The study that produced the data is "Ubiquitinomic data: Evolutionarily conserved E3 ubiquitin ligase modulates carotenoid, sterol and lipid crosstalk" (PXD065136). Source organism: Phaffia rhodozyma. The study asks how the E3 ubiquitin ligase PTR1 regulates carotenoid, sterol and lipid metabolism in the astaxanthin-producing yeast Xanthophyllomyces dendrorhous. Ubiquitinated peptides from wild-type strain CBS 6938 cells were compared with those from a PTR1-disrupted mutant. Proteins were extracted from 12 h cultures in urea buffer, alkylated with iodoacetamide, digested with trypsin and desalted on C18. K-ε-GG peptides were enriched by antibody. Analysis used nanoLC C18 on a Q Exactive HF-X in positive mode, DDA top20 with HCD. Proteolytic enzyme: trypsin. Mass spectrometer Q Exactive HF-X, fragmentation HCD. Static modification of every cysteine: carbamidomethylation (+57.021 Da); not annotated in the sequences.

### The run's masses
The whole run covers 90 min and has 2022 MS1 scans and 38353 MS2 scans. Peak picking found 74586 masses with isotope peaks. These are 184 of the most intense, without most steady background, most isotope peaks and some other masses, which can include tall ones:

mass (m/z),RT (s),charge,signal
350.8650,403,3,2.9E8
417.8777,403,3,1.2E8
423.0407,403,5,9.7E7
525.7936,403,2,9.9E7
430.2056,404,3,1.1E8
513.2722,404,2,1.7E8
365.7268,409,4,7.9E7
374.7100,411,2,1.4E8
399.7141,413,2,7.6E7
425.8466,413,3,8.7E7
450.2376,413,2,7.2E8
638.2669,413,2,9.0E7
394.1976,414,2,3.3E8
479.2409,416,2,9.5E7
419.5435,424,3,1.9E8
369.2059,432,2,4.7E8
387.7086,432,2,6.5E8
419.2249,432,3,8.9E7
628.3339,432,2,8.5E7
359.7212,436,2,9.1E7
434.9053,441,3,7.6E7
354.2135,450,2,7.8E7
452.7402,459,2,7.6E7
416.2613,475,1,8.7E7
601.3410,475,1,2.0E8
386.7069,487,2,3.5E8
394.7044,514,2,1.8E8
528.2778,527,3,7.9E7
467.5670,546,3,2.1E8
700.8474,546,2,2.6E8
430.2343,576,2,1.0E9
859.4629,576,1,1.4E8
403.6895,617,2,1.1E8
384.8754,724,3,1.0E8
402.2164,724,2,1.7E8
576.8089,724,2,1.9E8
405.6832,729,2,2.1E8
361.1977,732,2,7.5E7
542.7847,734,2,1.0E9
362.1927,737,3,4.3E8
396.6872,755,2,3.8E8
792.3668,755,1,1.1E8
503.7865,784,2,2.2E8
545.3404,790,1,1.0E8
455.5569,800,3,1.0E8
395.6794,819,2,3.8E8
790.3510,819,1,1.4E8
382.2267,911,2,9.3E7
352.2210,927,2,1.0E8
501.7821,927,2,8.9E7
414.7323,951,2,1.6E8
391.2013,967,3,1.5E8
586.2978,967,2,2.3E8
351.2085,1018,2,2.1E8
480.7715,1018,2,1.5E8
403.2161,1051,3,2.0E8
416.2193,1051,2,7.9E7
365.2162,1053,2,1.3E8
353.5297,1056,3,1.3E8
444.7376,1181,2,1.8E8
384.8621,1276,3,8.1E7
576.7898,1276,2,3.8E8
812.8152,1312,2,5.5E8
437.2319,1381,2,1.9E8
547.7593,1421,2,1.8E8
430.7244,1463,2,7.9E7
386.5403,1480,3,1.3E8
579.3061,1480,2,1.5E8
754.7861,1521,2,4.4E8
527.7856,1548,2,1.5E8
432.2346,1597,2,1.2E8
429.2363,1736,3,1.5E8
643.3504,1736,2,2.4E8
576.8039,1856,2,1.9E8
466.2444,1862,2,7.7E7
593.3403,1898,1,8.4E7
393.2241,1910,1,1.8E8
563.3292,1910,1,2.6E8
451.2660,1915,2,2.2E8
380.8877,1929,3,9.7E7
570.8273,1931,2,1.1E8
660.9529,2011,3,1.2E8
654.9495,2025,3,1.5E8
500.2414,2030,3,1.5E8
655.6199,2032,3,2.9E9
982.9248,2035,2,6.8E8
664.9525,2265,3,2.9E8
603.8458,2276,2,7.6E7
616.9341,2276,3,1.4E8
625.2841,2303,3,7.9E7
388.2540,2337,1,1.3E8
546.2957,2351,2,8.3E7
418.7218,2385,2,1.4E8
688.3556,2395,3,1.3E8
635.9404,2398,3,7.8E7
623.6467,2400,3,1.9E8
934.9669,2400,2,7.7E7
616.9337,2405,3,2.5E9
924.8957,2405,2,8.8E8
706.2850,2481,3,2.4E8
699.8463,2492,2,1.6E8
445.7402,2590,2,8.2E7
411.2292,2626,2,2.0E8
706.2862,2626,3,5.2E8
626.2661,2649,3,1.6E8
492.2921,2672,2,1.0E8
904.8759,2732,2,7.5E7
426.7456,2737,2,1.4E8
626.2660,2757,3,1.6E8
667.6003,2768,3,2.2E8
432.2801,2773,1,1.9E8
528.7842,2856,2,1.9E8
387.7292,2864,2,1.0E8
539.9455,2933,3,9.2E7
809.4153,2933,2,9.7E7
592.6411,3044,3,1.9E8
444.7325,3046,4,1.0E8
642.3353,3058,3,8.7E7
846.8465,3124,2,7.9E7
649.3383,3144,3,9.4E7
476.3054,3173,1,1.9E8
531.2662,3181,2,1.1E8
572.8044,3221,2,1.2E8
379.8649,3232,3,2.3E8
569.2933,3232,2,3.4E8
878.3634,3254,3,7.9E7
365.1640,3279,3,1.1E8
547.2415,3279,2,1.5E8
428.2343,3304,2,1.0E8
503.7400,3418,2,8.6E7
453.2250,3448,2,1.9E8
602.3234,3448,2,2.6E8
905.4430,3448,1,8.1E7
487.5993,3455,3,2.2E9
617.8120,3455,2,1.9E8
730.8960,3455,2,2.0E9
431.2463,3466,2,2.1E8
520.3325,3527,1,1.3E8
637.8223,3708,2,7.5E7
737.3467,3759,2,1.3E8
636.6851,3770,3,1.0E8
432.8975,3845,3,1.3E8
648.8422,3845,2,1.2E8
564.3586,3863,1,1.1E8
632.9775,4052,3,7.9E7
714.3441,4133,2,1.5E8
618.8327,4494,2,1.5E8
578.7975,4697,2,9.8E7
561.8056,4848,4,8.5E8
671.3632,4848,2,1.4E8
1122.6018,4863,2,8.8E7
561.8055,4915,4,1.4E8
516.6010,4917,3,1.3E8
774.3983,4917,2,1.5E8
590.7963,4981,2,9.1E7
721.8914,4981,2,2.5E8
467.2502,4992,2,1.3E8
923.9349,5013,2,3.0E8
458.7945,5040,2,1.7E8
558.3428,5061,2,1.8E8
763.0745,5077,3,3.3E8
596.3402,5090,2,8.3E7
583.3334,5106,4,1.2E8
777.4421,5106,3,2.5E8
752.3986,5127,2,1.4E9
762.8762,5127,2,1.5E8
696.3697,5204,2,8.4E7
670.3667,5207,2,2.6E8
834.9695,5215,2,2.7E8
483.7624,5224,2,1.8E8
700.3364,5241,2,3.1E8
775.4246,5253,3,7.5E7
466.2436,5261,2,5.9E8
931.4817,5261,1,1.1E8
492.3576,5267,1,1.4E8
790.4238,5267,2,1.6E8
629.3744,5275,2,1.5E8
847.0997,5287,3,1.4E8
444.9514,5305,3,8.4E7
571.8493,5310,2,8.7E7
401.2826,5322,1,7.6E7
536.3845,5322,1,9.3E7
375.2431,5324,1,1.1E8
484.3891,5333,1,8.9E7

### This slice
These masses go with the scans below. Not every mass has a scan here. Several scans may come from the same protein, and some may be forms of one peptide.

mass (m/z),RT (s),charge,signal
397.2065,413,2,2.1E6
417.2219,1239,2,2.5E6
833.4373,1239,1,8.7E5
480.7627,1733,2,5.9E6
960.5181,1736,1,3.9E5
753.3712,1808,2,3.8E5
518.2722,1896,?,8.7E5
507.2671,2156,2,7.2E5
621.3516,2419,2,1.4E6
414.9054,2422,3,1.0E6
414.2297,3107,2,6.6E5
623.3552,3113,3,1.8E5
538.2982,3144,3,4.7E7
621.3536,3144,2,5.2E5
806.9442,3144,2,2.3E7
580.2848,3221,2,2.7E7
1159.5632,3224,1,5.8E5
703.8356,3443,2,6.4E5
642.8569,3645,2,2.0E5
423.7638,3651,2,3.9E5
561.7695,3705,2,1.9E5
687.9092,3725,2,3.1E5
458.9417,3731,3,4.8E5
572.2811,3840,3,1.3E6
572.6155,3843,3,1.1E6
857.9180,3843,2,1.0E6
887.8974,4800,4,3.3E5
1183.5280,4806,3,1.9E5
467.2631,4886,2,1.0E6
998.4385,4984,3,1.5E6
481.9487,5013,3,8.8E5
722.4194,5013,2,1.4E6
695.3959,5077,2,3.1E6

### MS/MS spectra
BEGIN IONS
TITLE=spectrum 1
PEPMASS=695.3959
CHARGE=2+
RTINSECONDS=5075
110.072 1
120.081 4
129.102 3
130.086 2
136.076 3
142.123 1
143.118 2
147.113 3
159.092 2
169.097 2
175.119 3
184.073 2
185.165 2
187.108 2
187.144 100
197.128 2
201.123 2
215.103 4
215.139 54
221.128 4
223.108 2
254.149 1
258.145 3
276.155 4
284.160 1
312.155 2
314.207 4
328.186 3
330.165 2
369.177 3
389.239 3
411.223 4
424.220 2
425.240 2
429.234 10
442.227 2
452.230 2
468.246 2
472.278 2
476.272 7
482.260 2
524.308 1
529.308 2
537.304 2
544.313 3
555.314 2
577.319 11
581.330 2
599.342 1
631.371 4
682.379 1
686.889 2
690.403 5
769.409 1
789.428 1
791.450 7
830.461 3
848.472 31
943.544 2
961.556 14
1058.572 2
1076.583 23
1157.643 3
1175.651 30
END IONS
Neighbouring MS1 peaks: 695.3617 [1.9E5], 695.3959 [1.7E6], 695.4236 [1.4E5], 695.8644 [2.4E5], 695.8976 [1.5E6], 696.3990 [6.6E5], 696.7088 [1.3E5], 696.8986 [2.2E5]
Annotation:
- 147.113: y1
- 276.155: y2
- 389.239: y3
- 476.272: y4
- 577.319: y5
- 690.403: y6
- 791.450: y7
- 848.472: y8
- 961.556: y9
- 1076.583: y10
- 1175.651: y11
- 215.139: b2
- 314.207: b3
- 429.234: b4
- 599.342: b6
- 129.102: y1-H2O
- 130.086: y1-NH3
- 258.145: y2-H2O
- 830.461: y8-H2O
- 943.544: y9-H2O
- 472.278: y9-H2O 2+
- 1058.572: y10-H2O
- 1157.643: y11-H2O
- 197.128: b2-H2O
- 411.223: b4-H2O
- 524.308: b5-H2O
- 581.330: b6-H2O
- 682.379: b7-H2O
- 187.144: a2
- 187.108: internal VD-CO
- 201.123: internal SI
- 215.103: internal VD
- 312.155: internal SIE-H2O
- 328.186: internal IVD
- 330.165: internal SIE
Peptide call: TIVDLGTITSIEK
Confidence in the match: 0.99
Other contenders: none
From: Eukaryotic translation initiation factor 5B (A0A0F7SKR4, Phaffia rhodozyma)

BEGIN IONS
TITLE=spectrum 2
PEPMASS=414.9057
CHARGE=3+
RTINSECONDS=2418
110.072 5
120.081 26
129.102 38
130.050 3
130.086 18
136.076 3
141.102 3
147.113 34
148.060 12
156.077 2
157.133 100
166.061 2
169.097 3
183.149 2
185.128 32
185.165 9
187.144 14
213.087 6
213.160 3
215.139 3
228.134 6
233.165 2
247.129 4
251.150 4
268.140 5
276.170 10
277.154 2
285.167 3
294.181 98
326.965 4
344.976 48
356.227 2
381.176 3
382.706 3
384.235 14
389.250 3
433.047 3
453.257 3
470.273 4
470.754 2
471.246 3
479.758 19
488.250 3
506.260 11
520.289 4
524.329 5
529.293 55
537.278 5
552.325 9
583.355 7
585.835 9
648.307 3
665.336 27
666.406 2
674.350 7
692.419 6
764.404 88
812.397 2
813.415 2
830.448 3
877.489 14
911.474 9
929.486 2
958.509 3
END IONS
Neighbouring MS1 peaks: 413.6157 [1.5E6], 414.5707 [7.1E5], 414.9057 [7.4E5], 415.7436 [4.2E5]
Annotation:
- 147.113: y1
- 294.181: y2
- 506.260: y4
- 674.350: y6
- 830.448: y7
- 958.509: y8
- 479.758: y8 2+
- 529.293: y9 2+
- 585.835: y10 2+
- 185.128: b2
- 129.102: y1-H2O
- 130.086: y1-NH3
- 277.154: y2-NH3
- 488.250: y4-H2O
- 470.754: y8-H2O 2+
- 471.246: y8-NH3 2+
- 520.289: y9-H2O 2+
- 276.170: b5-NH3 2+
- 157.133: a2
- 141.102: internal PA-CO
- 169.097: internal PA
- 185.165: internal LV-CO
- 213.087: internal PD
- 213.160: internal LV
- 228.134: internal VQ
- 285.167: internal QR
- 381.176: internal PAPD
- 384.235: internal VQR
- 453.257: internal QRPA
- 120.081: Imm-F
Peptide call: ALVQRPAPDFK isolated at M+1
Confidence in the match: 0.99
Other contenders: none
From: thioredoxin-dependent peroxiredoxin (A0A0F7SNG0, Phaffia rhodozyma)

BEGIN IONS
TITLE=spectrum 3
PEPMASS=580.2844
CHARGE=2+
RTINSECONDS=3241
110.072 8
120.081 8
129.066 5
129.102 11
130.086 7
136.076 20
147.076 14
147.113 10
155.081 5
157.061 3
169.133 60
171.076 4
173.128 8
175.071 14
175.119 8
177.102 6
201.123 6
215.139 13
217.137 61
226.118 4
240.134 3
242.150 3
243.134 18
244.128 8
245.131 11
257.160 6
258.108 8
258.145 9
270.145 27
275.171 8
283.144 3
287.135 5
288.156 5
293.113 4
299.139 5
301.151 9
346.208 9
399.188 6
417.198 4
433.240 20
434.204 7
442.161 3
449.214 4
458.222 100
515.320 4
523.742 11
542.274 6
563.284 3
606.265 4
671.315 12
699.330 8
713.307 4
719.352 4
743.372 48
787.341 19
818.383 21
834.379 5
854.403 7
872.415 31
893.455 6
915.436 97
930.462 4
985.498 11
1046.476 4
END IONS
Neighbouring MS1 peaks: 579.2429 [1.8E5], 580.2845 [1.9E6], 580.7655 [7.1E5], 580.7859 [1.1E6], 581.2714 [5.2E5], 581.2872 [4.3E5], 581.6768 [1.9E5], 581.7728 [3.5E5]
Annotation:
- 147.113: y1
- 275.171: y2
- 346.208: y3
- 433.240: y4
- 743.372: y6
- 872.415: y7
- 985.498: y8
- 175.071: b2
- 288.156: b3
- 417.198: b4
- 129.102: y1-H2O
- 130.086: y1-NH3
- 257.160: y2-H2O
- 258.145: y2-NH3
- 563.284: y5-NH3
- 854.403: y7-H2O
- 157.061: b2-H2O
- 270.145: b3-H2O
- 399.188: b4-H2O
- 147.076: a2
- 287.135: internal SAQ
- 434.204: internal FSAQ
- 120.081: Imm-F
- 136.076: Imm-Y
Peptide call: SSLEYFSAQK
Confidence in the match: 0.99
Other contenders: none
From: thioredoxin-dependent peroxiredoxin (A0A0F7SNG0, Phaffia rhodozyma)

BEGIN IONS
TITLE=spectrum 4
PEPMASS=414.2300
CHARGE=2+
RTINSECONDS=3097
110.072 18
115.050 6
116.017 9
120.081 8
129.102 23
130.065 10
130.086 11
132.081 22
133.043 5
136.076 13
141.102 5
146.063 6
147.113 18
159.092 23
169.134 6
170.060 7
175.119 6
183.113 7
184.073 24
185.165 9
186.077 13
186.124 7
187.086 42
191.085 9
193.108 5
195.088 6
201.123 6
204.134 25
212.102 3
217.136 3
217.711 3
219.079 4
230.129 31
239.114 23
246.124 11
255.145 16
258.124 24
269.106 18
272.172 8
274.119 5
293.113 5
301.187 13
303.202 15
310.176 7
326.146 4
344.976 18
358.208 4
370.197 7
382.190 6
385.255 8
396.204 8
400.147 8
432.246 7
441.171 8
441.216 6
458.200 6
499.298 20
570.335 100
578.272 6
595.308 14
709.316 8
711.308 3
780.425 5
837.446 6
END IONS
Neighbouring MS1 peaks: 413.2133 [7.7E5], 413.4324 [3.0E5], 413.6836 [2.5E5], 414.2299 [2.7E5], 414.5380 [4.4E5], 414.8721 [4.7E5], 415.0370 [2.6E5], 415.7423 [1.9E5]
Annotation:
- 175.119: y1
- 272.172: y2
- 385.255: y3
- 499.298: y4
- 570.335: y5
- 258.124: b2
- 255.145: y2-NH3
- 370.197: y6-NH3 2+
- 230.129: a2
- 159.092: Imm-W
Peptide call: AWANLPR
Confidence in the match: 0.98
Other contenders: none
From: thioredoxin-dependent peroxiredoxin (A0A0F7SNG0, Phaffia rhodozyma)

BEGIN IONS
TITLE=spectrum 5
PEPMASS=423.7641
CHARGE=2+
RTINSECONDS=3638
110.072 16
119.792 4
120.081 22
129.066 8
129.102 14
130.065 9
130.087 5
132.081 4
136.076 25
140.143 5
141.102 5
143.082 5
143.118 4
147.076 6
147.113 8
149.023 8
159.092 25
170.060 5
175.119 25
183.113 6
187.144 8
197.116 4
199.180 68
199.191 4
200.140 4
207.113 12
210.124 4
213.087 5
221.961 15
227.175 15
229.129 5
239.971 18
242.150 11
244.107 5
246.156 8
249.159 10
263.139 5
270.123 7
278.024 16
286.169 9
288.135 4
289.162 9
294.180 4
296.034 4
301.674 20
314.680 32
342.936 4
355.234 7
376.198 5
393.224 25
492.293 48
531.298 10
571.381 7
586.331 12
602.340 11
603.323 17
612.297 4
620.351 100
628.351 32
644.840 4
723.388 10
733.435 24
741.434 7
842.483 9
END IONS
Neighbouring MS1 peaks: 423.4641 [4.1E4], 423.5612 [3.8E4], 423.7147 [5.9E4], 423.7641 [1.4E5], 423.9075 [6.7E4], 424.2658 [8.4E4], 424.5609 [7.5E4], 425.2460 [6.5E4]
Annotation:
- 175.119: y1
- 246.156: y2
- 393.224: y3
- 492.293: y4
- 620.351: y5
- 733.435: y6
- 227.175: b2
- 355.234: b3
- 229.129: y2-NH3
- 376.198: y3-NH3
- 603.323: y5-NH3
- 199.180: a2
- 242.150: internal LQ
- 120.081: Imm-F
Peptide call: ILQVFAR
Confidence in the match: 0.99
Other contenders: none
From: Eukaryotic translation initiation factor 5B (A0A0F7SKR4, Phaffia rhodozyma)

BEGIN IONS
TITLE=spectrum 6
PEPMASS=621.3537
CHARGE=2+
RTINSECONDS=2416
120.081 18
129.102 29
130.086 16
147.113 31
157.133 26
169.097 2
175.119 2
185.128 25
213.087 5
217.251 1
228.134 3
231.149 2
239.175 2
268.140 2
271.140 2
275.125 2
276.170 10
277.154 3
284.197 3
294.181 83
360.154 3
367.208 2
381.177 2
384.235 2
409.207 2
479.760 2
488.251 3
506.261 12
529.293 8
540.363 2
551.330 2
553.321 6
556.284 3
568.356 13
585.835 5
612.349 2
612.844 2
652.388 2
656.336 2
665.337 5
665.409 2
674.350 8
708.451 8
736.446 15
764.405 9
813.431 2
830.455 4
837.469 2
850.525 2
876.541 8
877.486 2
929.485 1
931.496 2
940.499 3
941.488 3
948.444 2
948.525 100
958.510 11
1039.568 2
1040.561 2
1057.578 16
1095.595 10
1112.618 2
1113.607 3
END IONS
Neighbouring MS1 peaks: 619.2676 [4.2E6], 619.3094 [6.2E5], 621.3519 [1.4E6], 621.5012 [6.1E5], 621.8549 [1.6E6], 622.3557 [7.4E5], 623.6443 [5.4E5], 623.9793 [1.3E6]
Annotation:
- 147.113: y1
- 294.181: y2
- 409.207: y3
- 506.261: y4
- 674.350: y6
- 830.455: y7
- 958.510: y8
- 479.760: y8 2+
- 1057.578: y9
- 529.293: y9 2+
- 585.835: y10 2+
- 185.128: b2
- 284.197: b3
- 568.356: b5
- 665.409: b6
- 736.446: b7
- 948.525: b9
- 1095.595: b10
- 129.102: y1-H2O
- 130.086: y1-NH3
- 277.154: y2-NH3
- 488.251: y4-H2O
- 656.336: y6-H2O
- 813.431: y7-NH3
- 940.499: y8-H2O
- 941.488: y8-NH3
- 1039.568: y9-H2O
- 1040.561: y9-NH3
- 551.330: b5-NH3
- 276.170: b5-NH3 2+
- 931.496: b9-NH3
- 157.133: a2
- 540.363: a5
- 708.451: a7
- 612.349: p-H2O 2+
- 612.844: p-NH3 2+
- 169.097: internal PA
- 213.087: internal PD
- 228.134: internal VQ
- 360.154: internal PDF
- 381.177: internal PAPD
- 384.235: internal VQR
- 120.081: Imm-F
Peptide call: ALVQRPAPDFK
Confidence in the match: 0.99
Other contenders: none
From: thioredoxin-dependent peroxiredoxin (A0A0F7SNG0, Phaffia rhodozyma)

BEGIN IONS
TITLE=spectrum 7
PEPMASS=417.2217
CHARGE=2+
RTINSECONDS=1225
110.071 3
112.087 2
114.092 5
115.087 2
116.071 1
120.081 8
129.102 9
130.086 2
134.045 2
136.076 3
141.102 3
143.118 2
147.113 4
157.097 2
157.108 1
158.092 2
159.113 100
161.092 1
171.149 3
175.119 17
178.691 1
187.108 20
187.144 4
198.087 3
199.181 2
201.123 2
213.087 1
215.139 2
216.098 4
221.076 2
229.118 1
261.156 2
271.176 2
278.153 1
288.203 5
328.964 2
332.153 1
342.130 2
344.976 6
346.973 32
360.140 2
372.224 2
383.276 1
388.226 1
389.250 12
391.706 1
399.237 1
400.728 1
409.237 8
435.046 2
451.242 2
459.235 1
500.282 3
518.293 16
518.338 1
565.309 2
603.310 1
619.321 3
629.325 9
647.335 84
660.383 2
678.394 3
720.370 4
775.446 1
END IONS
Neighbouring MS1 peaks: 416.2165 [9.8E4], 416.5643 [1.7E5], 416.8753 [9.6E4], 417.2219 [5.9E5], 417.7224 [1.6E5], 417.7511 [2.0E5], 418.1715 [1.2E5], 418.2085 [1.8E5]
Annotation:
- 175.119: y1
- 288.203: y2
- 389.250: y3
- 518.293: y4
- 647.335: y5
- 187.108: b2
- 157.108: y1-H2O
- 158.092: y1-NH3
- 271.176: y2-NH3
- 372.224: y3-NH3
- 500.282: y4-H2O
- 629.325: y5-H2O
- 159.113: a2
- 187.144: internal TI-CO
- 201.123: internal VE-CO
- 215.139: internal TI
- 229.118: internal VE
- 342.130: internal EET-H2O
- 360.140: internal EET
- 112.087: Imm-R-NH3
Peptide call: SVEETIR
Confidence in the match: 0.99
Other contenders: none
From: thioredoxin-dependent peroxiredoxin (A0A0F7SNG0, Phaffia rhodozyma)

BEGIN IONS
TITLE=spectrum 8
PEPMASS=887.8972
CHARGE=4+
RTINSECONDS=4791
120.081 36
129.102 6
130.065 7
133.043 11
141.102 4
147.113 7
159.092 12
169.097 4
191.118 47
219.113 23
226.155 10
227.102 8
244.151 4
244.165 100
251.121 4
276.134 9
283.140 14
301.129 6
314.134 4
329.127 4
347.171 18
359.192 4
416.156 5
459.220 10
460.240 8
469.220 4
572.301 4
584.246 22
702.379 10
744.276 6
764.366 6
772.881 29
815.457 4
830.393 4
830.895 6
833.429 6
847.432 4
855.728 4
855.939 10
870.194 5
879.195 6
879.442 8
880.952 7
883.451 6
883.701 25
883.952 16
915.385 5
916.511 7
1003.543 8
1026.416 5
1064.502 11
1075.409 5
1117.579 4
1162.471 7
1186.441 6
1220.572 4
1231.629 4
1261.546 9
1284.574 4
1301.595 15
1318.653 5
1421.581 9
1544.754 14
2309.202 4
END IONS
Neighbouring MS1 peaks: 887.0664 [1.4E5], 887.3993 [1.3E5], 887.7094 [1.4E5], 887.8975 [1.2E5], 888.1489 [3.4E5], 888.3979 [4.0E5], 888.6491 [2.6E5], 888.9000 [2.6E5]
Annotation:
- 147.113: y1
- 244.165: y2
- 359.192: y3
- 460.240: y4
- 702.379: y5
- 815.457: y6
- 916.511: y7
- 1003.543: y8
- 1117.579: y9
- 1231.629: y10
- 1318.653: y11
- 1544.754: y13
- 772.881: y13 2+
- 830.393: y14 2+
- 1064.502: y18 2+
- 219.113: b2
- 347.171: b3
- 1162.471: b10
- 1261.546: b11
- 1421.581: b12
- 129.102: y1-H2O
- 226.155: y2-H2O
- 764.366: y13-NH3 2+
- 191.118: a2
- 141.102: internal PA-CO
- 169.097: internal PA
- 227.102: internal PE
- 276.134: internal FQ
- 283.140: internal PAN
- 301.129: internal NW
- 314.134: internal PES
- 329.127: internal CPA
- 416.156: internal NWD
- 459.220: internal K(+114.04)TD
- 469.220: internal PANW
- 572.301: internal IK(+114.04)TD
- 584.246: internal PANWD
- 120.081: Imm-F
- 133.043: Imm-C(cam)
- 159.092: Imm-W
- 830.895: y14 2+ isotope
Peptide call: AFQFTDEHGEVCPANWDPESNNSTIK(+114.04)TDPK
Confidence in the match: 0.99
Other contenders: none
From: thioredoxin-dependent peroxiredoxin (A0A0F7SNG0, Phaffia rhodozyma)

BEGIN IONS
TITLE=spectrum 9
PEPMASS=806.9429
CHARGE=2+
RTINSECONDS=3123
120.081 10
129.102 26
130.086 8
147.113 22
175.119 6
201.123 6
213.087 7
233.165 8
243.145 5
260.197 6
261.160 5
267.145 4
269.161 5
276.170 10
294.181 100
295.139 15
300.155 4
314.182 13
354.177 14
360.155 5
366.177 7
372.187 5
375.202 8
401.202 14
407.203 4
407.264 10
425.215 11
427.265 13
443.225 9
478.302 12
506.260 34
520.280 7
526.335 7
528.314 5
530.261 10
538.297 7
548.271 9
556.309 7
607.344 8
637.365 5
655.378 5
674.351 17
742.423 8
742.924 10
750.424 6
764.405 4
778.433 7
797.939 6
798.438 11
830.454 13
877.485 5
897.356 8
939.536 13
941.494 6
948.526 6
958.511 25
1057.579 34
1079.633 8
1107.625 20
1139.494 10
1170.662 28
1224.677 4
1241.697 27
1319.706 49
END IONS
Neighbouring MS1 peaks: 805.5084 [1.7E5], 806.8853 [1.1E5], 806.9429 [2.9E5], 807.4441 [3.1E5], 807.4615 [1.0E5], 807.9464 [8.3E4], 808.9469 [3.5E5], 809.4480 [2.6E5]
Relative to scan 6, the neutral mass is about 371.18 Da heavier. Recurring here: that scan's y1, y2, y4, y6, y7, y8 and y9. Shifted by that mass: scan 6's b2 to 556.309 (b4 here), b3 to 655.378 (b5 here), b5 to 939.536 (b7 here), b7 to 1107.625 (b9 here), b9 to 1319.706 (b11 here).
Annotation:
- 147.113: y1
- 294.181: y2
- 506.260: y4
- 674.351: y6
- 830.454: y7
- 958.511: y8
- 1057.579: y9
- 1170.662: y10
- 1241.697: y11
- 742.423: y12 2+
- 372.187: b2
- 443.225: b3
- 556.309: b4
- 655.378: b5
- 939.536: b7
- 1107.625: b9
- 1319.706: b11
- 129.102: y1-H2O
- 130.086: y1-NH3
- 276.170: y2-H2O
- 1224.677: y11-NH3
- 354.177: b2-H2O
- 425.215: b3-H2O
- 538.297: b4-H2O
- 637.365: b5-H2O
- 528.314: a4
- 1079.633: a9
- 797.939: p-H2O 2+
- 213.087: internal PD
- 314.182: internal K(+114.04)A
- 360.155: internal PDF
- 427.265: internal K(+114.04)AL
- 526.335: internal K(+114.04)ALV
- 120.081: Imm-F
- 742.924: y12 2+ isotope
Peptide call: (+42.01)-SK(+114.04)ALVQRPAPDFK
Confidence in the match: 0.99
Other contenders: none
From: thioredoxin-dependent peroxiredoxin (A0A0F7SNG0, Phaffia rhodozyma)

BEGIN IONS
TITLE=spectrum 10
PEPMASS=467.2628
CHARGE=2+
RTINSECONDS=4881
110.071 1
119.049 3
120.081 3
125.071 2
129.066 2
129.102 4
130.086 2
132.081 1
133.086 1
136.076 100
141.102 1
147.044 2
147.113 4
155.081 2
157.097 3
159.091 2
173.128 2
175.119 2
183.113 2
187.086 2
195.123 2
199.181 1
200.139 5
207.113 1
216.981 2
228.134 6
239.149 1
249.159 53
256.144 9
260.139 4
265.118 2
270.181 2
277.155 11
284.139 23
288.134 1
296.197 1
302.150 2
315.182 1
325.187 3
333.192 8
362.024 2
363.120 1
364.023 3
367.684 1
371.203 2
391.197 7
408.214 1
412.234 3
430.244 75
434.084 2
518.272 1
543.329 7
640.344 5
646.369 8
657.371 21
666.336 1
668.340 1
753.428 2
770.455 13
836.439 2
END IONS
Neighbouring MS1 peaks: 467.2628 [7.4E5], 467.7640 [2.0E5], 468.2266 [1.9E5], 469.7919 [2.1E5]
Annotation:
- 147.113: y1
- 333.192: y2
- 430.244: y3
- 543.329: y4
- 657.371: y5
- 770.455: y6
- 277.155: b2
- 391.197: b3
- 129.102: y1-H2O
- 130.086: y1-NH3
- 315.182: y2-H2O
- 412.234: y3-H2O
- 640.344: y5-NH3
- 753.428: y6-NH3
- 249.159: a2
- 200.139: internal LN-CO
- 228.134: internal LN
- 256.144: internal PW-CO
- 284.139: internal PW
- 325.187: internal NIP
- 136.076: Imm-Y
- 159.091: Imm-W
Peptide call: YLNIPWK
Confidence in the match: 0.99
Other contenders: none
From: Peptide hydrolase (A0A0F7SIQ9, Phaffia rhodozyma)

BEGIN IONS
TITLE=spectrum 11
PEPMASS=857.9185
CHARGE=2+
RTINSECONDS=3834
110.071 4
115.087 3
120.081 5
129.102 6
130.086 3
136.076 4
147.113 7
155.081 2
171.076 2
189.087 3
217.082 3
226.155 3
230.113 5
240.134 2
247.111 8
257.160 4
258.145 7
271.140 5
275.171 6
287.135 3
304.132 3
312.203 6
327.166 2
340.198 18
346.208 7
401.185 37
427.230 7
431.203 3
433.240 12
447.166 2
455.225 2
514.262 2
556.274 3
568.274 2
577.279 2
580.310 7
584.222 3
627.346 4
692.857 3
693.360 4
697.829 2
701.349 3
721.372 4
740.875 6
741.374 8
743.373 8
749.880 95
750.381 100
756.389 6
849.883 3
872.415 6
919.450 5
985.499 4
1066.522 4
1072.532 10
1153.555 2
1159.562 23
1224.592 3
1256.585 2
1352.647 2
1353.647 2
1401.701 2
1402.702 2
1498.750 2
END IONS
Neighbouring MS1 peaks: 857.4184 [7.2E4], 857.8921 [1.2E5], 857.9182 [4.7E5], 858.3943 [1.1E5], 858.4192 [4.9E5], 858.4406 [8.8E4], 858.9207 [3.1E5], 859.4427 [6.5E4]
Against scan 3, this peptide measures about 555.27 Da heavier. The peaks in common include scan 3's y1, y2, y3, y4, y6, y7 and y8.
Annotation:
- 147.113: y1
- 275.171: y2
- 346.208: y3
- 433.240: y4
- 580.310: y5
- 743.373: y6
- 872.415: y7
- 985.499: y8
- 1072.532: y9
- 1159.562: y10
- 1401.701: y11
- 701.349: y11 2+
- 1498.750: y12
- 749.880: y12 2+
- 217.082: b2
- 556.274: b4
- 129.102: y1-H2O
- 130.086: y1-NH3
- 257.160: y2-H2O
- 258.145: y2-NH3
- 740.875: y12-H2O 2+
- 741.374: y12-NH3 2+
- 189.087: a2
- 287.135: internal SAQ
- 312.203: internal PK(+114.04)-CO
- 340.198: internal PK(+114.04)
- 427.230: internal PK(+114.04)S
- 455.225: internal DPK(+114.04)
- 514.262: internal PK(+114.04)SS
- 627.346: internal PK(+114.04)SSL
- 756.389: internal PK(+114.04)SSLE
- 120.081: Imm-F
- 136.076: Imm-Y
- 750.381: y12 2+ isotope
- 1402.702: y11 isotope
Peptide call: TDPK(+114.04)SSLEYFSAQK
Confidence in the match: 0.99
Other contenders: none
From: thioredoxin-dependent peroxiredoxin (A0A0F7SNG0, Phaffia rhodozyma)

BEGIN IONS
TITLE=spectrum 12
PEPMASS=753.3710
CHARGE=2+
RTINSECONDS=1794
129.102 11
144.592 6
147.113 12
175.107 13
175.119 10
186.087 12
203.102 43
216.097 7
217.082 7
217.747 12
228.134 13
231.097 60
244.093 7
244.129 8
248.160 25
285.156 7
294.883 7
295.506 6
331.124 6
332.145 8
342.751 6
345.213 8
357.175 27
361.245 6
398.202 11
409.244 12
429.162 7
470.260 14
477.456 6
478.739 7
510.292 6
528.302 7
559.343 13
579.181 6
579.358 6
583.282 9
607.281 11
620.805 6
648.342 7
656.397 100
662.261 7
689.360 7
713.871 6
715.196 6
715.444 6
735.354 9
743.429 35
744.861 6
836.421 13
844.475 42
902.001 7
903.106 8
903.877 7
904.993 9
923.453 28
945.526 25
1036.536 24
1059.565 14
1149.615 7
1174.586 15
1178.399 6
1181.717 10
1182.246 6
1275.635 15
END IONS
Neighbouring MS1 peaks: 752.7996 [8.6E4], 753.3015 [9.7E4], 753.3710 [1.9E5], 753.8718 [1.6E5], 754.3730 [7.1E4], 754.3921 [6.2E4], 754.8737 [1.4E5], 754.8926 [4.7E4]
Annotation:
- 147.113: y1
- 248.160: y2
- 361.245: y3
- 559.343: y5
- 656.397: y6
- 743.429: y7
- 844.475: y8
- 945.526: y9
- 1059.565: y10
- 1174.586: y11
- 1275.635: y12
- 231.097: b2
- 332.145: b3
- 662.261: b6
- 129.102: y1-H2O
- 429.162: b4-H2O
- 203.102: a2
- 744.861: p-NH3 2+
- 216.097: internal NT
- 217.082: internal TD
- 331.124: internal TDN
- 409.244: internal PPTI
- 510.292: internal PPTIT
Peptide call: TETDNTTSPPTITK
Confidence in the match: 0.99
Other contenders: none
From: Eukaryotic translation initiation factor 5B (A0A0F7SKR4, Phaffia rhodozyma)

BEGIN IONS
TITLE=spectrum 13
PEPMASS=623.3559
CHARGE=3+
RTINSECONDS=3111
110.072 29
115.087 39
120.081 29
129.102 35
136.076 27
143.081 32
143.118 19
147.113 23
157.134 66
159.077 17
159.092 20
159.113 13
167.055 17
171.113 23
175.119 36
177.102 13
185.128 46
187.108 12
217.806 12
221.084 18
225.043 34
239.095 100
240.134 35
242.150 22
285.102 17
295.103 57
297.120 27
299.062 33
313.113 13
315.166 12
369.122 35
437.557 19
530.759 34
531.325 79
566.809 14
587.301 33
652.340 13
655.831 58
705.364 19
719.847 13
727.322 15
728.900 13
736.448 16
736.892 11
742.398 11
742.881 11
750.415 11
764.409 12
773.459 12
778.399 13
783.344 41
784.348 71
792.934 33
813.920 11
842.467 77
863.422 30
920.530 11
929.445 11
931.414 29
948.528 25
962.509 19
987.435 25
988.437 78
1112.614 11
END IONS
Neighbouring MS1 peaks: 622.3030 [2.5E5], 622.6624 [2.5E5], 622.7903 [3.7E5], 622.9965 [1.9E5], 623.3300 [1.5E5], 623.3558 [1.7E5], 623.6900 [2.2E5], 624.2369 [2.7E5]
Against scan 6, the neutral mass is about 626.35 Da heavier. Recurring here: scan 6's b2, b7 and b9. Moved by the same mass, divided by the ion's charge: that scan's y1 to 773.459 (y6 here), y2 to 920.530 (y7 here), y8 2+ to 792.934 (y13 2+ here), y9 2+ to 842.467 (y14 2+ here).
Annotation:
- 175.119: y1
- 531.325: y5
- 773.459: y6
- 920.530: y7
- 566.809: y9 2+
- 728.900: y12 2+
- 792.934: y13 2+
- 842.467: y14 2+
- 185.128: b2
- 736.448: b7
- 948.528: b9
- 157.134: a2
- 120.081: Imm-F
Peptide call: ALVQRPAPDFK(+114.04)GTVVR
Confidence in the match: 0.99
Other contenders: none
From: thioredoxin-dependent peroxiredoxin (A0A0F7SNG0, Phaffia rhodozyma)

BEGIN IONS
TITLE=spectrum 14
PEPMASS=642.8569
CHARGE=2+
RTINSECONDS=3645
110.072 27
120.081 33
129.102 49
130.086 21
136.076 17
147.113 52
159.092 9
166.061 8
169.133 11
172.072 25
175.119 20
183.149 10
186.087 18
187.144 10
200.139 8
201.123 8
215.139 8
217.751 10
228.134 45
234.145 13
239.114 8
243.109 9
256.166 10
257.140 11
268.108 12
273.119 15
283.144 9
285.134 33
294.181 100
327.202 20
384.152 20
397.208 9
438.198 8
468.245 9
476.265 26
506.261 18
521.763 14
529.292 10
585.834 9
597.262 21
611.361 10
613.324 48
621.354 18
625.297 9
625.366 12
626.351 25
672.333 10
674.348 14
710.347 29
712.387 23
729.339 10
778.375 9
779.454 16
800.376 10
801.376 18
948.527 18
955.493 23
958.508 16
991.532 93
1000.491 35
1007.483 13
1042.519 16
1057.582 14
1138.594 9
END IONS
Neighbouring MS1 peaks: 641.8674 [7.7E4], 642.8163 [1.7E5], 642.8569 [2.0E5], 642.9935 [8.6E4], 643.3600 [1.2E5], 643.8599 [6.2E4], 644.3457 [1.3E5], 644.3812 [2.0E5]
Relative to scan 6, this peptide measures about 43.01 Da heavier. Recurring here: scan 6's y1, y2, y4, y6, y8, y9, y9 2+ and y10 2+. Moved by the same mass: that scan's b2 to 228.134, b3 to 327.202, b5 to 611.361, b7 to 779.454, b9 to 991.532.
Annotation:
- 147.113: y1
- 294.181: y2
- 506.261: y4
- 674.348: y6
- 958.508: y8
- 1057.582: y9
- 529.292: y9 2+
- 585.834: y10 2+
- 228.134: b2
- 327.202: b3
- 611.361: b5
- 779.454: b7
- 991.532: b9
- 1138.594: b10
- 129.102: y1-H2O
- 130.086: y1-NH3
- 200.139: a2
- 120.081: Imm-F
Peptide call: (+43.01)-ALVQRPAPDFK
Confidence in the match: 0.85
Other contenders: none
From: thioredoxin-dependent peroxiredoxin (A0A0F7SNG0, Phaffia rhodozyma)

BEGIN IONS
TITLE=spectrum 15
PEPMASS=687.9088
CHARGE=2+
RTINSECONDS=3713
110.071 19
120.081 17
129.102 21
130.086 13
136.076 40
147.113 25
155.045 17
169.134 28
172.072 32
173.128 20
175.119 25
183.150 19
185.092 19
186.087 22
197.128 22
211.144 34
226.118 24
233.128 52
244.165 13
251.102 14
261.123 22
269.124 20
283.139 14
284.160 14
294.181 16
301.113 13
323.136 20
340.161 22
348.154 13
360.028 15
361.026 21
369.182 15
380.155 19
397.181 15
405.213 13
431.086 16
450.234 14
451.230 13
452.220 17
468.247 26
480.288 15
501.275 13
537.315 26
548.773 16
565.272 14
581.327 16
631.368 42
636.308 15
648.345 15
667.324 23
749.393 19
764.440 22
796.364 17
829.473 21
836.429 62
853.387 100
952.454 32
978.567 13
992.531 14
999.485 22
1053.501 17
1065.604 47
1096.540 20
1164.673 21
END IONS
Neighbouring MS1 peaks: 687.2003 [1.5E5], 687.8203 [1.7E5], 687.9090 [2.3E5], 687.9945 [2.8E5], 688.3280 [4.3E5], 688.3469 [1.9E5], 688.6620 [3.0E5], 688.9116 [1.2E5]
Annotation:
- 147.113: y1
- 480.288: y4
- 537.315: y5
- 764.440: y7
- 978.567: y9
- 1065.604: y10
- 1164.673: y11
- 631.368: y12 2+
- 211.144: b2
- 129.102: y1-H2O
- 130.086: y1-NH3
- 183.150: a2
- 284.160: internal PVS
- 110.071: Imm-H
Peptide call: IPVSTINIGPVHK
Confidence in the match: 0.99
Other contenders: none
From: Eukaryotic translation initiation factor 5B (A0A0F7SKR4, Phaffia rhodozyma)
Probable second peptide in the scan: GNPAGPQNATTTVGENMQFK (3+, m/z 687.99): b2 172.072, b3 269.124, y2 294.181, b4 340.161, b5 397.181, y5 667.324, y6 796.364, y7 853.387, y8 952.454, y9 1053.501

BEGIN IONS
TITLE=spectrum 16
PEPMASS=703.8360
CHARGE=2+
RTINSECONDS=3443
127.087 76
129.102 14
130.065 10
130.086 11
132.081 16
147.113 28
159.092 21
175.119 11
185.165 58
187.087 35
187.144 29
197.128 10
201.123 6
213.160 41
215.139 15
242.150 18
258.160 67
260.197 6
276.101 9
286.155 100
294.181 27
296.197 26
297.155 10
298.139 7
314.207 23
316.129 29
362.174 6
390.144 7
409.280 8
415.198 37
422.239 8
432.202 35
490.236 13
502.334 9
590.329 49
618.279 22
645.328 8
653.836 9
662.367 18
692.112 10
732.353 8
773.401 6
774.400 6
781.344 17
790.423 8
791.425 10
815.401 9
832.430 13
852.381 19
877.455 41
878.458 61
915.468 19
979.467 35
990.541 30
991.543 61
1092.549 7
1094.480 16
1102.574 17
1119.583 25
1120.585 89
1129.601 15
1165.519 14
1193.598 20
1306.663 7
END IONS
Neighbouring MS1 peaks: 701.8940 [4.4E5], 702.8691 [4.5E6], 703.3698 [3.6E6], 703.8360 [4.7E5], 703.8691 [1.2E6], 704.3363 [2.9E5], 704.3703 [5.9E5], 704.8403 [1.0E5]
Annotation:
- 175.119: y1
- 432.202: y3
- 618.279: y4
- 781.344: y5
- 852.381: y6
- 1094.480: y8
- 1165.519: y9
- 242.150: b3
- 159.092: Imm-W
Peptide call: AAVANQAYWPCR
Confidence in the match: 0.90
Other contenders: none
From: Eukaryotic translation initiation factor 5B (A0A0F7SKR4, Phaffia rhodozyma)

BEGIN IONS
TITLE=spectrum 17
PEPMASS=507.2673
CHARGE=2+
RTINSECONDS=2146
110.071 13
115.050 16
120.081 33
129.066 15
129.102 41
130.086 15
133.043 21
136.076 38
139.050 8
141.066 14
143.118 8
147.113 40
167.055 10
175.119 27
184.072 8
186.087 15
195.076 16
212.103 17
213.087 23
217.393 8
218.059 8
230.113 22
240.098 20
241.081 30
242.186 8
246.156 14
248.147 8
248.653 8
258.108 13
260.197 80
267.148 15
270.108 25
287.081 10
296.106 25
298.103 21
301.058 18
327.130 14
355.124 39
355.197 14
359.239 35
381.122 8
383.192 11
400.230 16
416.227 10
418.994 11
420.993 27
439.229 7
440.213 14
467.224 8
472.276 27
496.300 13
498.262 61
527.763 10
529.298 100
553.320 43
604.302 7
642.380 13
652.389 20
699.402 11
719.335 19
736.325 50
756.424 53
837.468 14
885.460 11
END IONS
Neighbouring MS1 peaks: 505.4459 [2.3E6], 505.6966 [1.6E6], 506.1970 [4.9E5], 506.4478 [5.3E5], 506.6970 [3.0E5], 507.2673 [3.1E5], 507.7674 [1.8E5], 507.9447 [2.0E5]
Annotation:
- 147.113: y1
- 260.197: y2
- 472.276: y4
- 529.298: y5
- 642.380: y6
- 699.402: y7
- 756.424: y8
- 885.460: y9
- 258.108: b2
- 129.102: y1-H2O
- 130.086: y1-NH3
- 242.186: y2-H2O
- 240.098: b2-H2O
- 241.081: b2-NH3
- 298.103: b3-NH3
- 355.124: b4-NH3
- 467.224: b5-H2O
- 736.325: b8-H2O
- 230.113: a2
- 498.262: p-H2O 2+
- 115.050: internal GG
- 213.087: internal PD
- 270.108: internal GPD
- 383.192: internal LGPD
Peptide call: QEGGLGPDLK
Confidence in the match: 0.99
Other contenders: none
From: thioredoxin-dependent peroxiredoxin (A0A0F7SNG0, Phaffia rhodozyma)

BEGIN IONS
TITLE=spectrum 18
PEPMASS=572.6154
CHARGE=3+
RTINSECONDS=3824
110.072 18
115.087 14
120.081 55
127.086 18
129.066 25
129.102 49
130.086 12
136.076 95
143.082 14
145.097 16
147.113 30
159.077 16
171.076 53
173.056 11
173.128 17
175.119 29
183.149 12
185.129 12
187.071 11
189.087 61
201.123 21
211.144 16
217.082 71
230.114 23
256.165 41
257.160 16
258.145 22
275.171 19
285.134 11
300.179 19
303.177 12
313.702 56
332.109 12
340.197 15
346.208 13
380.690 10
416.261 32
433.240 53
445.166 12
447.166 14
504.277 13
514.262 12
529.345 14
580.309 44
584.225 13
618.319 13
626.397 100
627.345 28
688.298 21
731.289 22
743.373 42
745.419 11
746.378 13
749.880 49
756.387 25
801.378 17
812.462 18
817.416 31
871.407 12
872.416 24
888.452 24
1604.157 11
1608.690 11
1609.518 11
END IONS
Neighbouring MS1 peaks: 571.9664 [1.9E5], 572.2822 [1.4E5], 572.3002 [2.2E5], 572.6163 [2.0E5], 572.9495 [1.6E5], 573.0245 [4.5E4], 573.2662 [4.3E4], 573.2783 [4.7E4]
Annotation:
- 147.113: y1
- 275.171: y2
- 346.208: y3
- 433.240: y4
- 580.309: y5
- 743.373: y6
- 872.416: y7
- 749.880: y12 2+
- 217.082: b2
- 129.102: y1-H2O
- 130.086: y1-NH3
- 257.160: y2-H2O
- 258.145: y2-NH3
- 189.087: a2
- 514.262: internal PK(+114.04)SS
- 627.345: internal PK(+114.04)SSL
- 756.387: internal PK(+114.04)SSLE
- 120.081: Imm-F
- 136.076: Imm-Y
Peptide call: TDPK(+114.04)SSLEYFSAQK isolated at M+1
Confidence in the match: 0.99
Other contenders: none
From: thioredoxin-dependent peroxiredoxin (A0A0F7SNG0, Phaffia rhodozyma)

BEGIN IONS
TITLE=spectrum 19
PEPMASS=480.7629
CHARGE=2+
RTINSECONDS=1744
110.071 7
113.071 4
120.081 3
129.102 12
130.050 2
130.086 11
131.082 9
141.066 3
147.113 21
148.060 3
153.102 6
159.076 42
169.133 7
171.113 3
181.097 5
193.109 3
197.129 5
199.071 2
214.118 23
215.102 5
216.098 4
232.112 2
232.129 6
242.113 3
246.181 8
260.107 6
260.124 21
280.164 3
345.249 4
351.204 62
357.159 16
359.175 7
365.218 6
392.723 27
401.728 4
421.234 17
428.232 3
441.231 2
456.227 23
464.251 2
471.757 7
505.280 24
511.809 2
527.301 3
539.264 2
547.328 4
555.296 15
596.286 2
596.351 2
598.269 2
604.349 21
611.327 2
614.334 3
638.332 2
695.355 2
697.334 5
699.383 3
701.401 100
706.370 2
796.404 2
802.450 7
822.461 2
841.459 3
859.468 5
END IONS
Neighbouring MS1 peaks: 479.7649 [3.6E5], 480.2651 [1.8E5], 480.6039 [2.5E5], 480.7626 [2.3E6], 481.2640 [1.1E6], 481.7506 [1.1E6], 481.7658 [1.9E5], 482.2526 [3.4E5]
Annotation:
- 147.113: y1
- 246.181: y2
- 345.249: y3
- 505.280: y4
- 604.349: y5
- 701.401: y6
- 351.204: y6 2+
- 802.450: y7
- 401.728: y7 2+
- 859.468: y8
- 159.076: b2
- 260.124: b3
- 129.102: y1-H2O
- 130.086: y1-NH3
- 392.723: y7-H2O 2+
- 841.459: y8-H2O
- 421.234: y8-H2O 2+
- 141.066: b2-H2O
- 242.113: b3-H2O
- 598.269: b6-H2O
- 697.334: b7-H2O
- 796.404: b8-H2O
- 131.082: a2
- 232.129: a3
- 471.757: p-H2O 2+
- 169.133: internal PV-CO
- 197.129: internal PV
- 232.112: internal VC-CO
- 260.107: internal VC
- 357.159: internal PVC
- 359.175: internal VCV
- 456.227: internal PVCV
- 555.296: internal PVCVV
Peptide call: TGTPVCVVK
Confidence in the match: 0.99
Other contenders: none
From: Eukaryotic translation initiation factor 5B (A0A0F7SKR4, Phaffia rhodozyma)

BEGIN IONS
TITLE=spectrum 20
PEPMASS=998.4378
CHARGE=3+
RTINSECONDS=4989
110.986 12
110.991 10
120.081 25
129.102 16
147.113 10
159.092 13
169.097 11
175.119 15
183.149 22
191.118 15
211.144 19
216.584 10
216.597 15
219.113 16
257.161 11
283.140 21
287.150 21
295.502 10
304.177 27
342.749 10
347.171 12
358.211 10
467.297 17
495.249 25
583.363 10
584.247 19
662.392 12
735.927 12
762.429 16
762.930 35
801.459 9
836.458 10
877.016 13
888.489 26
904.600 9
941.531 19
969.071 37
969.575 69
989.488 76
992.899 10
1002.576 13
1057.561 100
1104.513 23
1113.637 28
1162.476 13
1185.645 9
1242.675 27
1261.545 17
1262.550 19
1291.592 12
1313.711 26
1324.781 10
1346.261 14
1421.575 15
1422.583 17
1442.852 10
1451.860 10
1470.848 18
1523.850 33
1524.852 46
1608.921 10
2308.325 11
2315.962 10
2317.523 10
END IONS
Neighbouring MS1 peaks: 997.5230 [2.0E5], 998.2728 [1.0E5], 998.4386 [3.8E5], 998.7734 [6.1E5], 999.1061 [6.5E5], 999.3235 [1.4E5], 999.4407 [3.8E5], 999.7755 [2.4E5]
Relative to scan 8, the neutral mass is about 555.27 Da lighter. Shared peaks include that scan's b2, b3, b10, b11, b12 and y1. Moved by the same mass, divided by the ion's charge: scan 8's y13 to 989.488 (y9 here), y13 2+ to 495.249 (y9 2+ here).
Annotation:
- 147.113: y1
- 989.488: y9
- 495.249: y9 2+
- 1104.513: y10
- 219.113: b2
- 347.171: b3
- 1162.476: b10
- 1261.545: b11
- 1421.575: b12
- 129.102: y1-H2O
- 191.118: a2
- 283.140: internal PAN
- 584.247: internal PANWD
- 120.081: Imm-F
- 159.092: Imm-W
- 1262.550: b11 isotope
- 1422.583: b12 isotope
Peptide call: AFQFTDEHGEVCPANWDPESNNSTIK
Confidence in the match: 0.90
Other contenders: none
From: thioredoxin-dependent peroxiredoxin (A0A0F7SNG0, Phaffia rhodozyma)

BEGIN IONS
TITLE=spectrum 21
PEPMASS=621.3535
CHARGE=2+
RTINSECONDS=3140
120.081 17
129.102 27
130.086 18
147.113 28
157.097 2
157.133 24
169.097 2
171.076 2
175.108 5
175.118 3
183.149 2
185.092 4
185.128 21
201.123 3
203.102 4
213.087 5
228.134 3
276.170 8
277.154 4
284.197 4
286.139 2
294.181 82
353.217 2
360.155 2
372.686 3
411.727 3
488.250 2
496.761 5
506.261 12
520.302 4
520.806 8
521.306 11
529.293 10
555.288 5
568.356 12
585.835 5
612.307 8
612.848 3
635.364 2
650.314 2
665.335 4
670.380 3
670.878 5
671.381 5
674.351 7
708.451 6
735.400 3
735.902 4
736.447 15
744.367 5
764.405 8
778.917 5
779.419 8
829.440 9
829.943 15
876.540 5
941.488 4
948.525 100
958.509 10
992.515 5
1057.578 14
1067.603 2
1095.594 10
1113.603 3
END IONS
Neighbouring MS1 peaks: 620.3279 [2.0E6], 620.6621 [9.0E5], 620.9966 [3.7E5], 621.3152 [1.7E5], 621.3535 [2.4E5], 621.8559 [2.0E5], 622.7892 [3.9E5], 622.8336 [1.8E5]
The same precursor as scan 6, but 12 min later. Shared peaks include that scan's y1, y2, y4, y6, y8, y9, y9 2+ and y10 2+.
Annotation:
- 147.113: y1
- 294.181: y2
- 506.261: y4
- 674.351: y6
- 958.509: y8
- 1057.578: y9
- 529.293: y9 2+
- 585.835: y10 2+
- 185.128: b2
- 284.197: b3
- 568.356: b5
- 736.447: b7
- 948.525: b9
- 1095.594: b10
- 129.102: y1-H2O
- 130.086: y1-NH3
- 277.154: y2-NH3
- 488.250: y4-H2O
- 941.488: y8-NH3
- 276.170: b5-NH3 2+
- 157.133: a2
- 708.451: a7
- 1067.603: a10
- 169.097: internal PA
- 185.092: internal PD-CO
- 213.087: internal PD
- 228.134: internal VQ
- 360.155: internal PDF
- 120.081: Imm-F
Peptide call: ALVQRPAPDFK
Confidence in the match: 0.99
Other contenders: none
From: thioredoxin-dependent peroxiredoxin (A0A0F7SNG0, Phaffia rhodozyma)

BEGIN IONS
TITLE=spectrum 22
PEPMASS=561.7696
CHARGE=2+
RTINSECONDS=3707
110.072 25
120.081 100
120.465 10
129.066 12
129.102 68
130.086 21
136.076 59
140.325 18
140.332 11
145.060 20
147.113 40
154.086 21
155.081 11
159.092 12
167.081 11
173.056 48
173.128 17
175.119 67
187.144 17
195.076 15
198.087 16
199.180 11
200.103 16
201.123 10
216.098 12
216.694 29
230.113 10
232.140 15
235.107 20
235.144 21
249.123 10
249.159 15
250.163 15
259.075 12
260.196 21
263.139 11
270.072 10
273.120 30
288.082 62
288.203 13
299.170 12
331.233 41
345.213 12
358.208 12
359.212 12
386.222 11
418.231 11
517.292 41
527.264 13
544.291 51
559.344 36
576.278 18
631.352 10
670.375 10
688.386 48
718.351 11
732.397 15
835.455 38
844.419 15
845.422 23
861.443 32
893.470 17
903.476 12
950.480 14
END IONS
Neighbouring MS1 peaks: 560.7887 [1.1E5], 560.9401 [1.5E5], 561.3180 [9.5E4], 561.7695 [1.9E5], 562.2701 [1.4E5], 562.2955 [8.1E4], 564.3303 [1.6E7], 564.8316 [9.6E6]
Annotation:
- 147.113: y1
- 260.196: y2
- 331.233: y3
- 559.344: y5
- 688.386: y6
- 835.455: y7
- 418.231: y7 2+
- 950.480: y8
- 173.056: b2
- 288.082: b3
- 129.102: y1-H2O
- 130.086: y1-NH3
- 670.375: y6-H2O
- 270.072: b3-H2O
- 145.060: a2
- 120.081: Imm-F
Peptide call: DGDFEEVALK
Confidence in the match: 0.99
Other contenders: none
From: thioredoxin-dependent peroxiredoxin (A0A0F7SNG0, Phaffia rhodozyma)

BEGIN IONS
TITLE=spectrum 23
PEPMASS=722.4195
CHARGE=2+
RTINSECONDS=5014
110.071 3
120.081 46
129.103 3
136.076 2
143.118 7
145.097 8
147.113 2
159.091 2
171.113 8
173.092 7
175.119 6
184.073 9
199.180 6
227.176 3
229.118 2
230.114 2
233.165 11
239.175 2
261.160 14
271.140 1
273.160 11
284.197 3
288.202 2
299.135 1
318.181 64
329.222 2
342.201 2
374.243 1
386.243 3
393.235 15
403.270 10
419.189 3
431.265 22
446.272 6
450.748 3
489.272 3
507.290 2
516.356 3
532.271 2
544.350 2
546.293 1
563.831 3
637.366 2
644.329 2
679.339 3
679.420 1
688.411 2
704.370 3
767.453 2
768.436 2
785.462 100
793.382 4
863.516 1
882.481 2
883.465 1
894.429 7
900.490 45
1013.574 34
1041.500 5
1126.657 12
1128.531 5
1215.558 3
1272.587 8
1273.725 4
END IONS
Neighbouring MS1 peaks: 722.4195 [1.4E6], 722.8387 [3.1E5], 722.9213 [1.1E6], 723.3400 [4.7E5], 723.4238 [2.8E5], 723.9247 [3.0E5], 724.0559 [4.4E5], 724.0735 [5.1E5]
Annotation:
- 175.119: y1
- 288.202: y2
- 446.272: y4
- 688.411: y5
- 785.462: y6
- 393.235: y6 2+
- 900.490: y7
- 450.748: y7 2+
- 1013.574: y8
- 507.290: y8 2+
- 1126.657: y9
- 563.831: y9 2+
- 1273.725: y10
- 637.366: y10 2+
- 171.113: b2
- 318.181: b3
- 431.265: b4
- 544.350: b5
- 767.453: y6-H2O
- 768.436: y6-NH3
- 882.481: y7-H2O
- 883.465: y7-NH3
- 143.118: a2
- 403.270: a4
- 516.356: a5
- 199.180: internal LI-CO
- 227.176: internal LI
- 229.118: internal ID
- 233.165: internal LF-CO
- 261.160: internal LF
- 342.201: internal LID
- 374.243: internal LFL
- 489.272: internal FLID
- 120.081: Imm-F
Peptide call: GLFLIDPK(+114.04)GTLR
Confidence in the match: 0.99
Other contenders: none
From: thioredoxin-dependent peroxiredoxin (A0A0F7SNG0, Phaffia rhodozyma)

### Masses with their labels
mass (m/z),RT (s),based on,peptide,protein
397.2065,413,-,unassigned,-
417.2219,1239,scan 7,SVEETIR,thioredoxin-dependent peroxiredoxin (A0A0F7SNG0)
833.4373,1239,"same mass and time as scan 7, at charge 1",SVEETIR,thioredoxin-dependent peroxiredoxin (A0A0F7SNG0)
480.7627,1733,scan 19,TGTPVCVVK,Eukaryotic translation initiation factor 5B (A0A0F7SKR4)
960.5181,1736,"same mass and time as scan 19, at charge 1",TGTPVCVVK,Eukaryotic translation initiation factor 5B (A0A0F7SKR4)
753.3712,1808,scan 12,TETDNTTSPPTITK,Eukaryotic translation initiation factor 5B (A0A0F7SKR4)
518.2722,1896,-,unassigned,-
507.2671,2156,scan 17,QEGGLGPDLK,thioredoxin-dependent peroxiredoxin (A0A0F7SNG0)
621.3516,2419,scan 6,ALVQRPAPDFK,thioredoxin-dependent peroxiredoxin (A0A0F7SNG0)
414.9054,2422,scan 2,ALVQRPAPDFK isolated at M+1,thioredoxin-dependent peroxiredoxin (A0A0F7SNG0)
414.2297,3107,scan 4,AWANLPR,thioredoxin-dependent peroxiredoxin (A0A0F7SNG0)
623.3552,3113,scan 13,ALVQRPAPDFK(+114.04)GTVVR,thioredoxin-dependent peroxiredoxin (A0A0F7SNG0)
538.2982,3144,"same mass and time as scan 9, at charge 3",(+42.01)-SK(+114.04)ALVQRPAPDFK,thioredoxin-dependent peroxiredoxin (A0A0F7SNG0)
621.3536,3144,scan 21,ALVQRPAPDFK,thioredoxin-dependent peroxiredoxin (A0A0F7SNG0)
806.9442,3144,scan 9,(+42.01)-SK(+114.04)ALVQRPAPDFK,thioredoxin-dependent peroxiredoxin (A0A0F7SNG0)
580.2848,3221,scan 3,SSLEYFSAQK,thioredoxin-dependent peroxiredoxin (A0A0F7SNG0)
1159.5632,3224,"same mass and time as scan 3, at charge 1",SSLEYFSAQK,thioredoxin-dependent peroxiredoxin (A0A0F7SNG0)
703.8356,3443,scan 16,AAVANQAYWPCR,Eukaryotic translation initiation factor 5B (A0A0F7SKR4)
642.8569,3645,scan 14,(+43.01)-ALVQRPAPDFK,thioredoxin-dependent peroxiredoxin (A0A0F7SNG0)
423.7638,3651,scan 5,ILQVFAR,Eukaryotic translation initiation factor 5B (A0A0F7SKR4)
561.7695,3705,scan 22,DGDFEEVALK,thioredoxin-dependent peroxiredoxin (A0A0F7SNG0)
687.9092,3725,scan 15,IPVSTINIGPVHK,Eukaryotic translation initiation factor 5B (A0A0F7SKR4)
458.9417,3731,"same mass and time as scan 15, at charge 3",IPVSTINIGPVHK,Eukaryotic translation initiation factor 5B (A0A0F7SKR4)
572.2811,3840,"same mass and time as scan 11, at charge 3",TDPK(+114.04)SSLEYFSAQK,thioredoxin-dependent peroxiredoxin (A0A0F7SNG0)
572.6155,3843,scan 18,TDPK(+114.04)SSLEYFSAQK isolated at M+1,thioredoxin-dependent peroxiredoxin (A0A0F7SNG0)
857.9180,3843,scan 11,TDPK(+114.04)SSLEYFSAQK,thioredoxin-dependent peroxiredoxin (A0A0F7SNG0)
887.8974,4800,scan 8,AFQFTDEHGEVCPANWDPESNNSTIK(+114.04)TDPK,thioredoxin-dependent peroxiredoxin (A0A0F7SNG0)
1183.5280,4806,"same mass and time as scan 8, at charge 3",AFQFTDEHGEVCPANWDPESNNSTIK(+114.04)TDPK,thioredoxin-dependent peroxiredoxin (A0A0F7SNG0)
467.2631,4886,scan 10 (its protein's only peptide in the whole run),YLNIPWK,Peptide hydrolase (A0A0F7SIQ9) (rests on one peptide)
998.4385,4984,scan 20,AFQFTDEHGEVCPANWDPESNNSTIK,thioredoxin-dependent peroxiredoxin (A0A0F7SNG0)
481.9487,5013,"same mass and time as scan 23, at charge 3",GLFLIDPK(+114.04)GTLR,thioredoxin-dependent peroxiredoxin (A0A0F7SNG0)
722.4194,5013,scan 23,GLFLIDPK(+114.04)GTLR,thioredoxin-dependent peroxiredoxin (A0A0F7SNG0)
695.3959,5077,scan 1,TIVDLGTITSIEK,Eukaryotic translation initiation factor 5B (A0A0F7SKR4)

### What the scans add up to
- Scans 1, 5, 12, 15, 16 and 19: 6 peptides of Eukaryotic translation initiation factor 5B (A0A0F7SKR4, Phaffia rhodozyma). These scans cover residues 929-941, 1008-1019, 1022-1028 and 1045-1080 of its 1160 residues.
- Scans 2, 3, 4, 6, 7, 8, 9, 11, 13, 14, 17, 18, 20, 21, 22 and 23: 12 peptides of thioredoxin-dependent peroxiredoxin (A0A0F7SNG0, Phaffia rhodozyma). These scans cover residues 2-29, 83-99, 127-138, 150-156 and 160-199 of its 199 residues.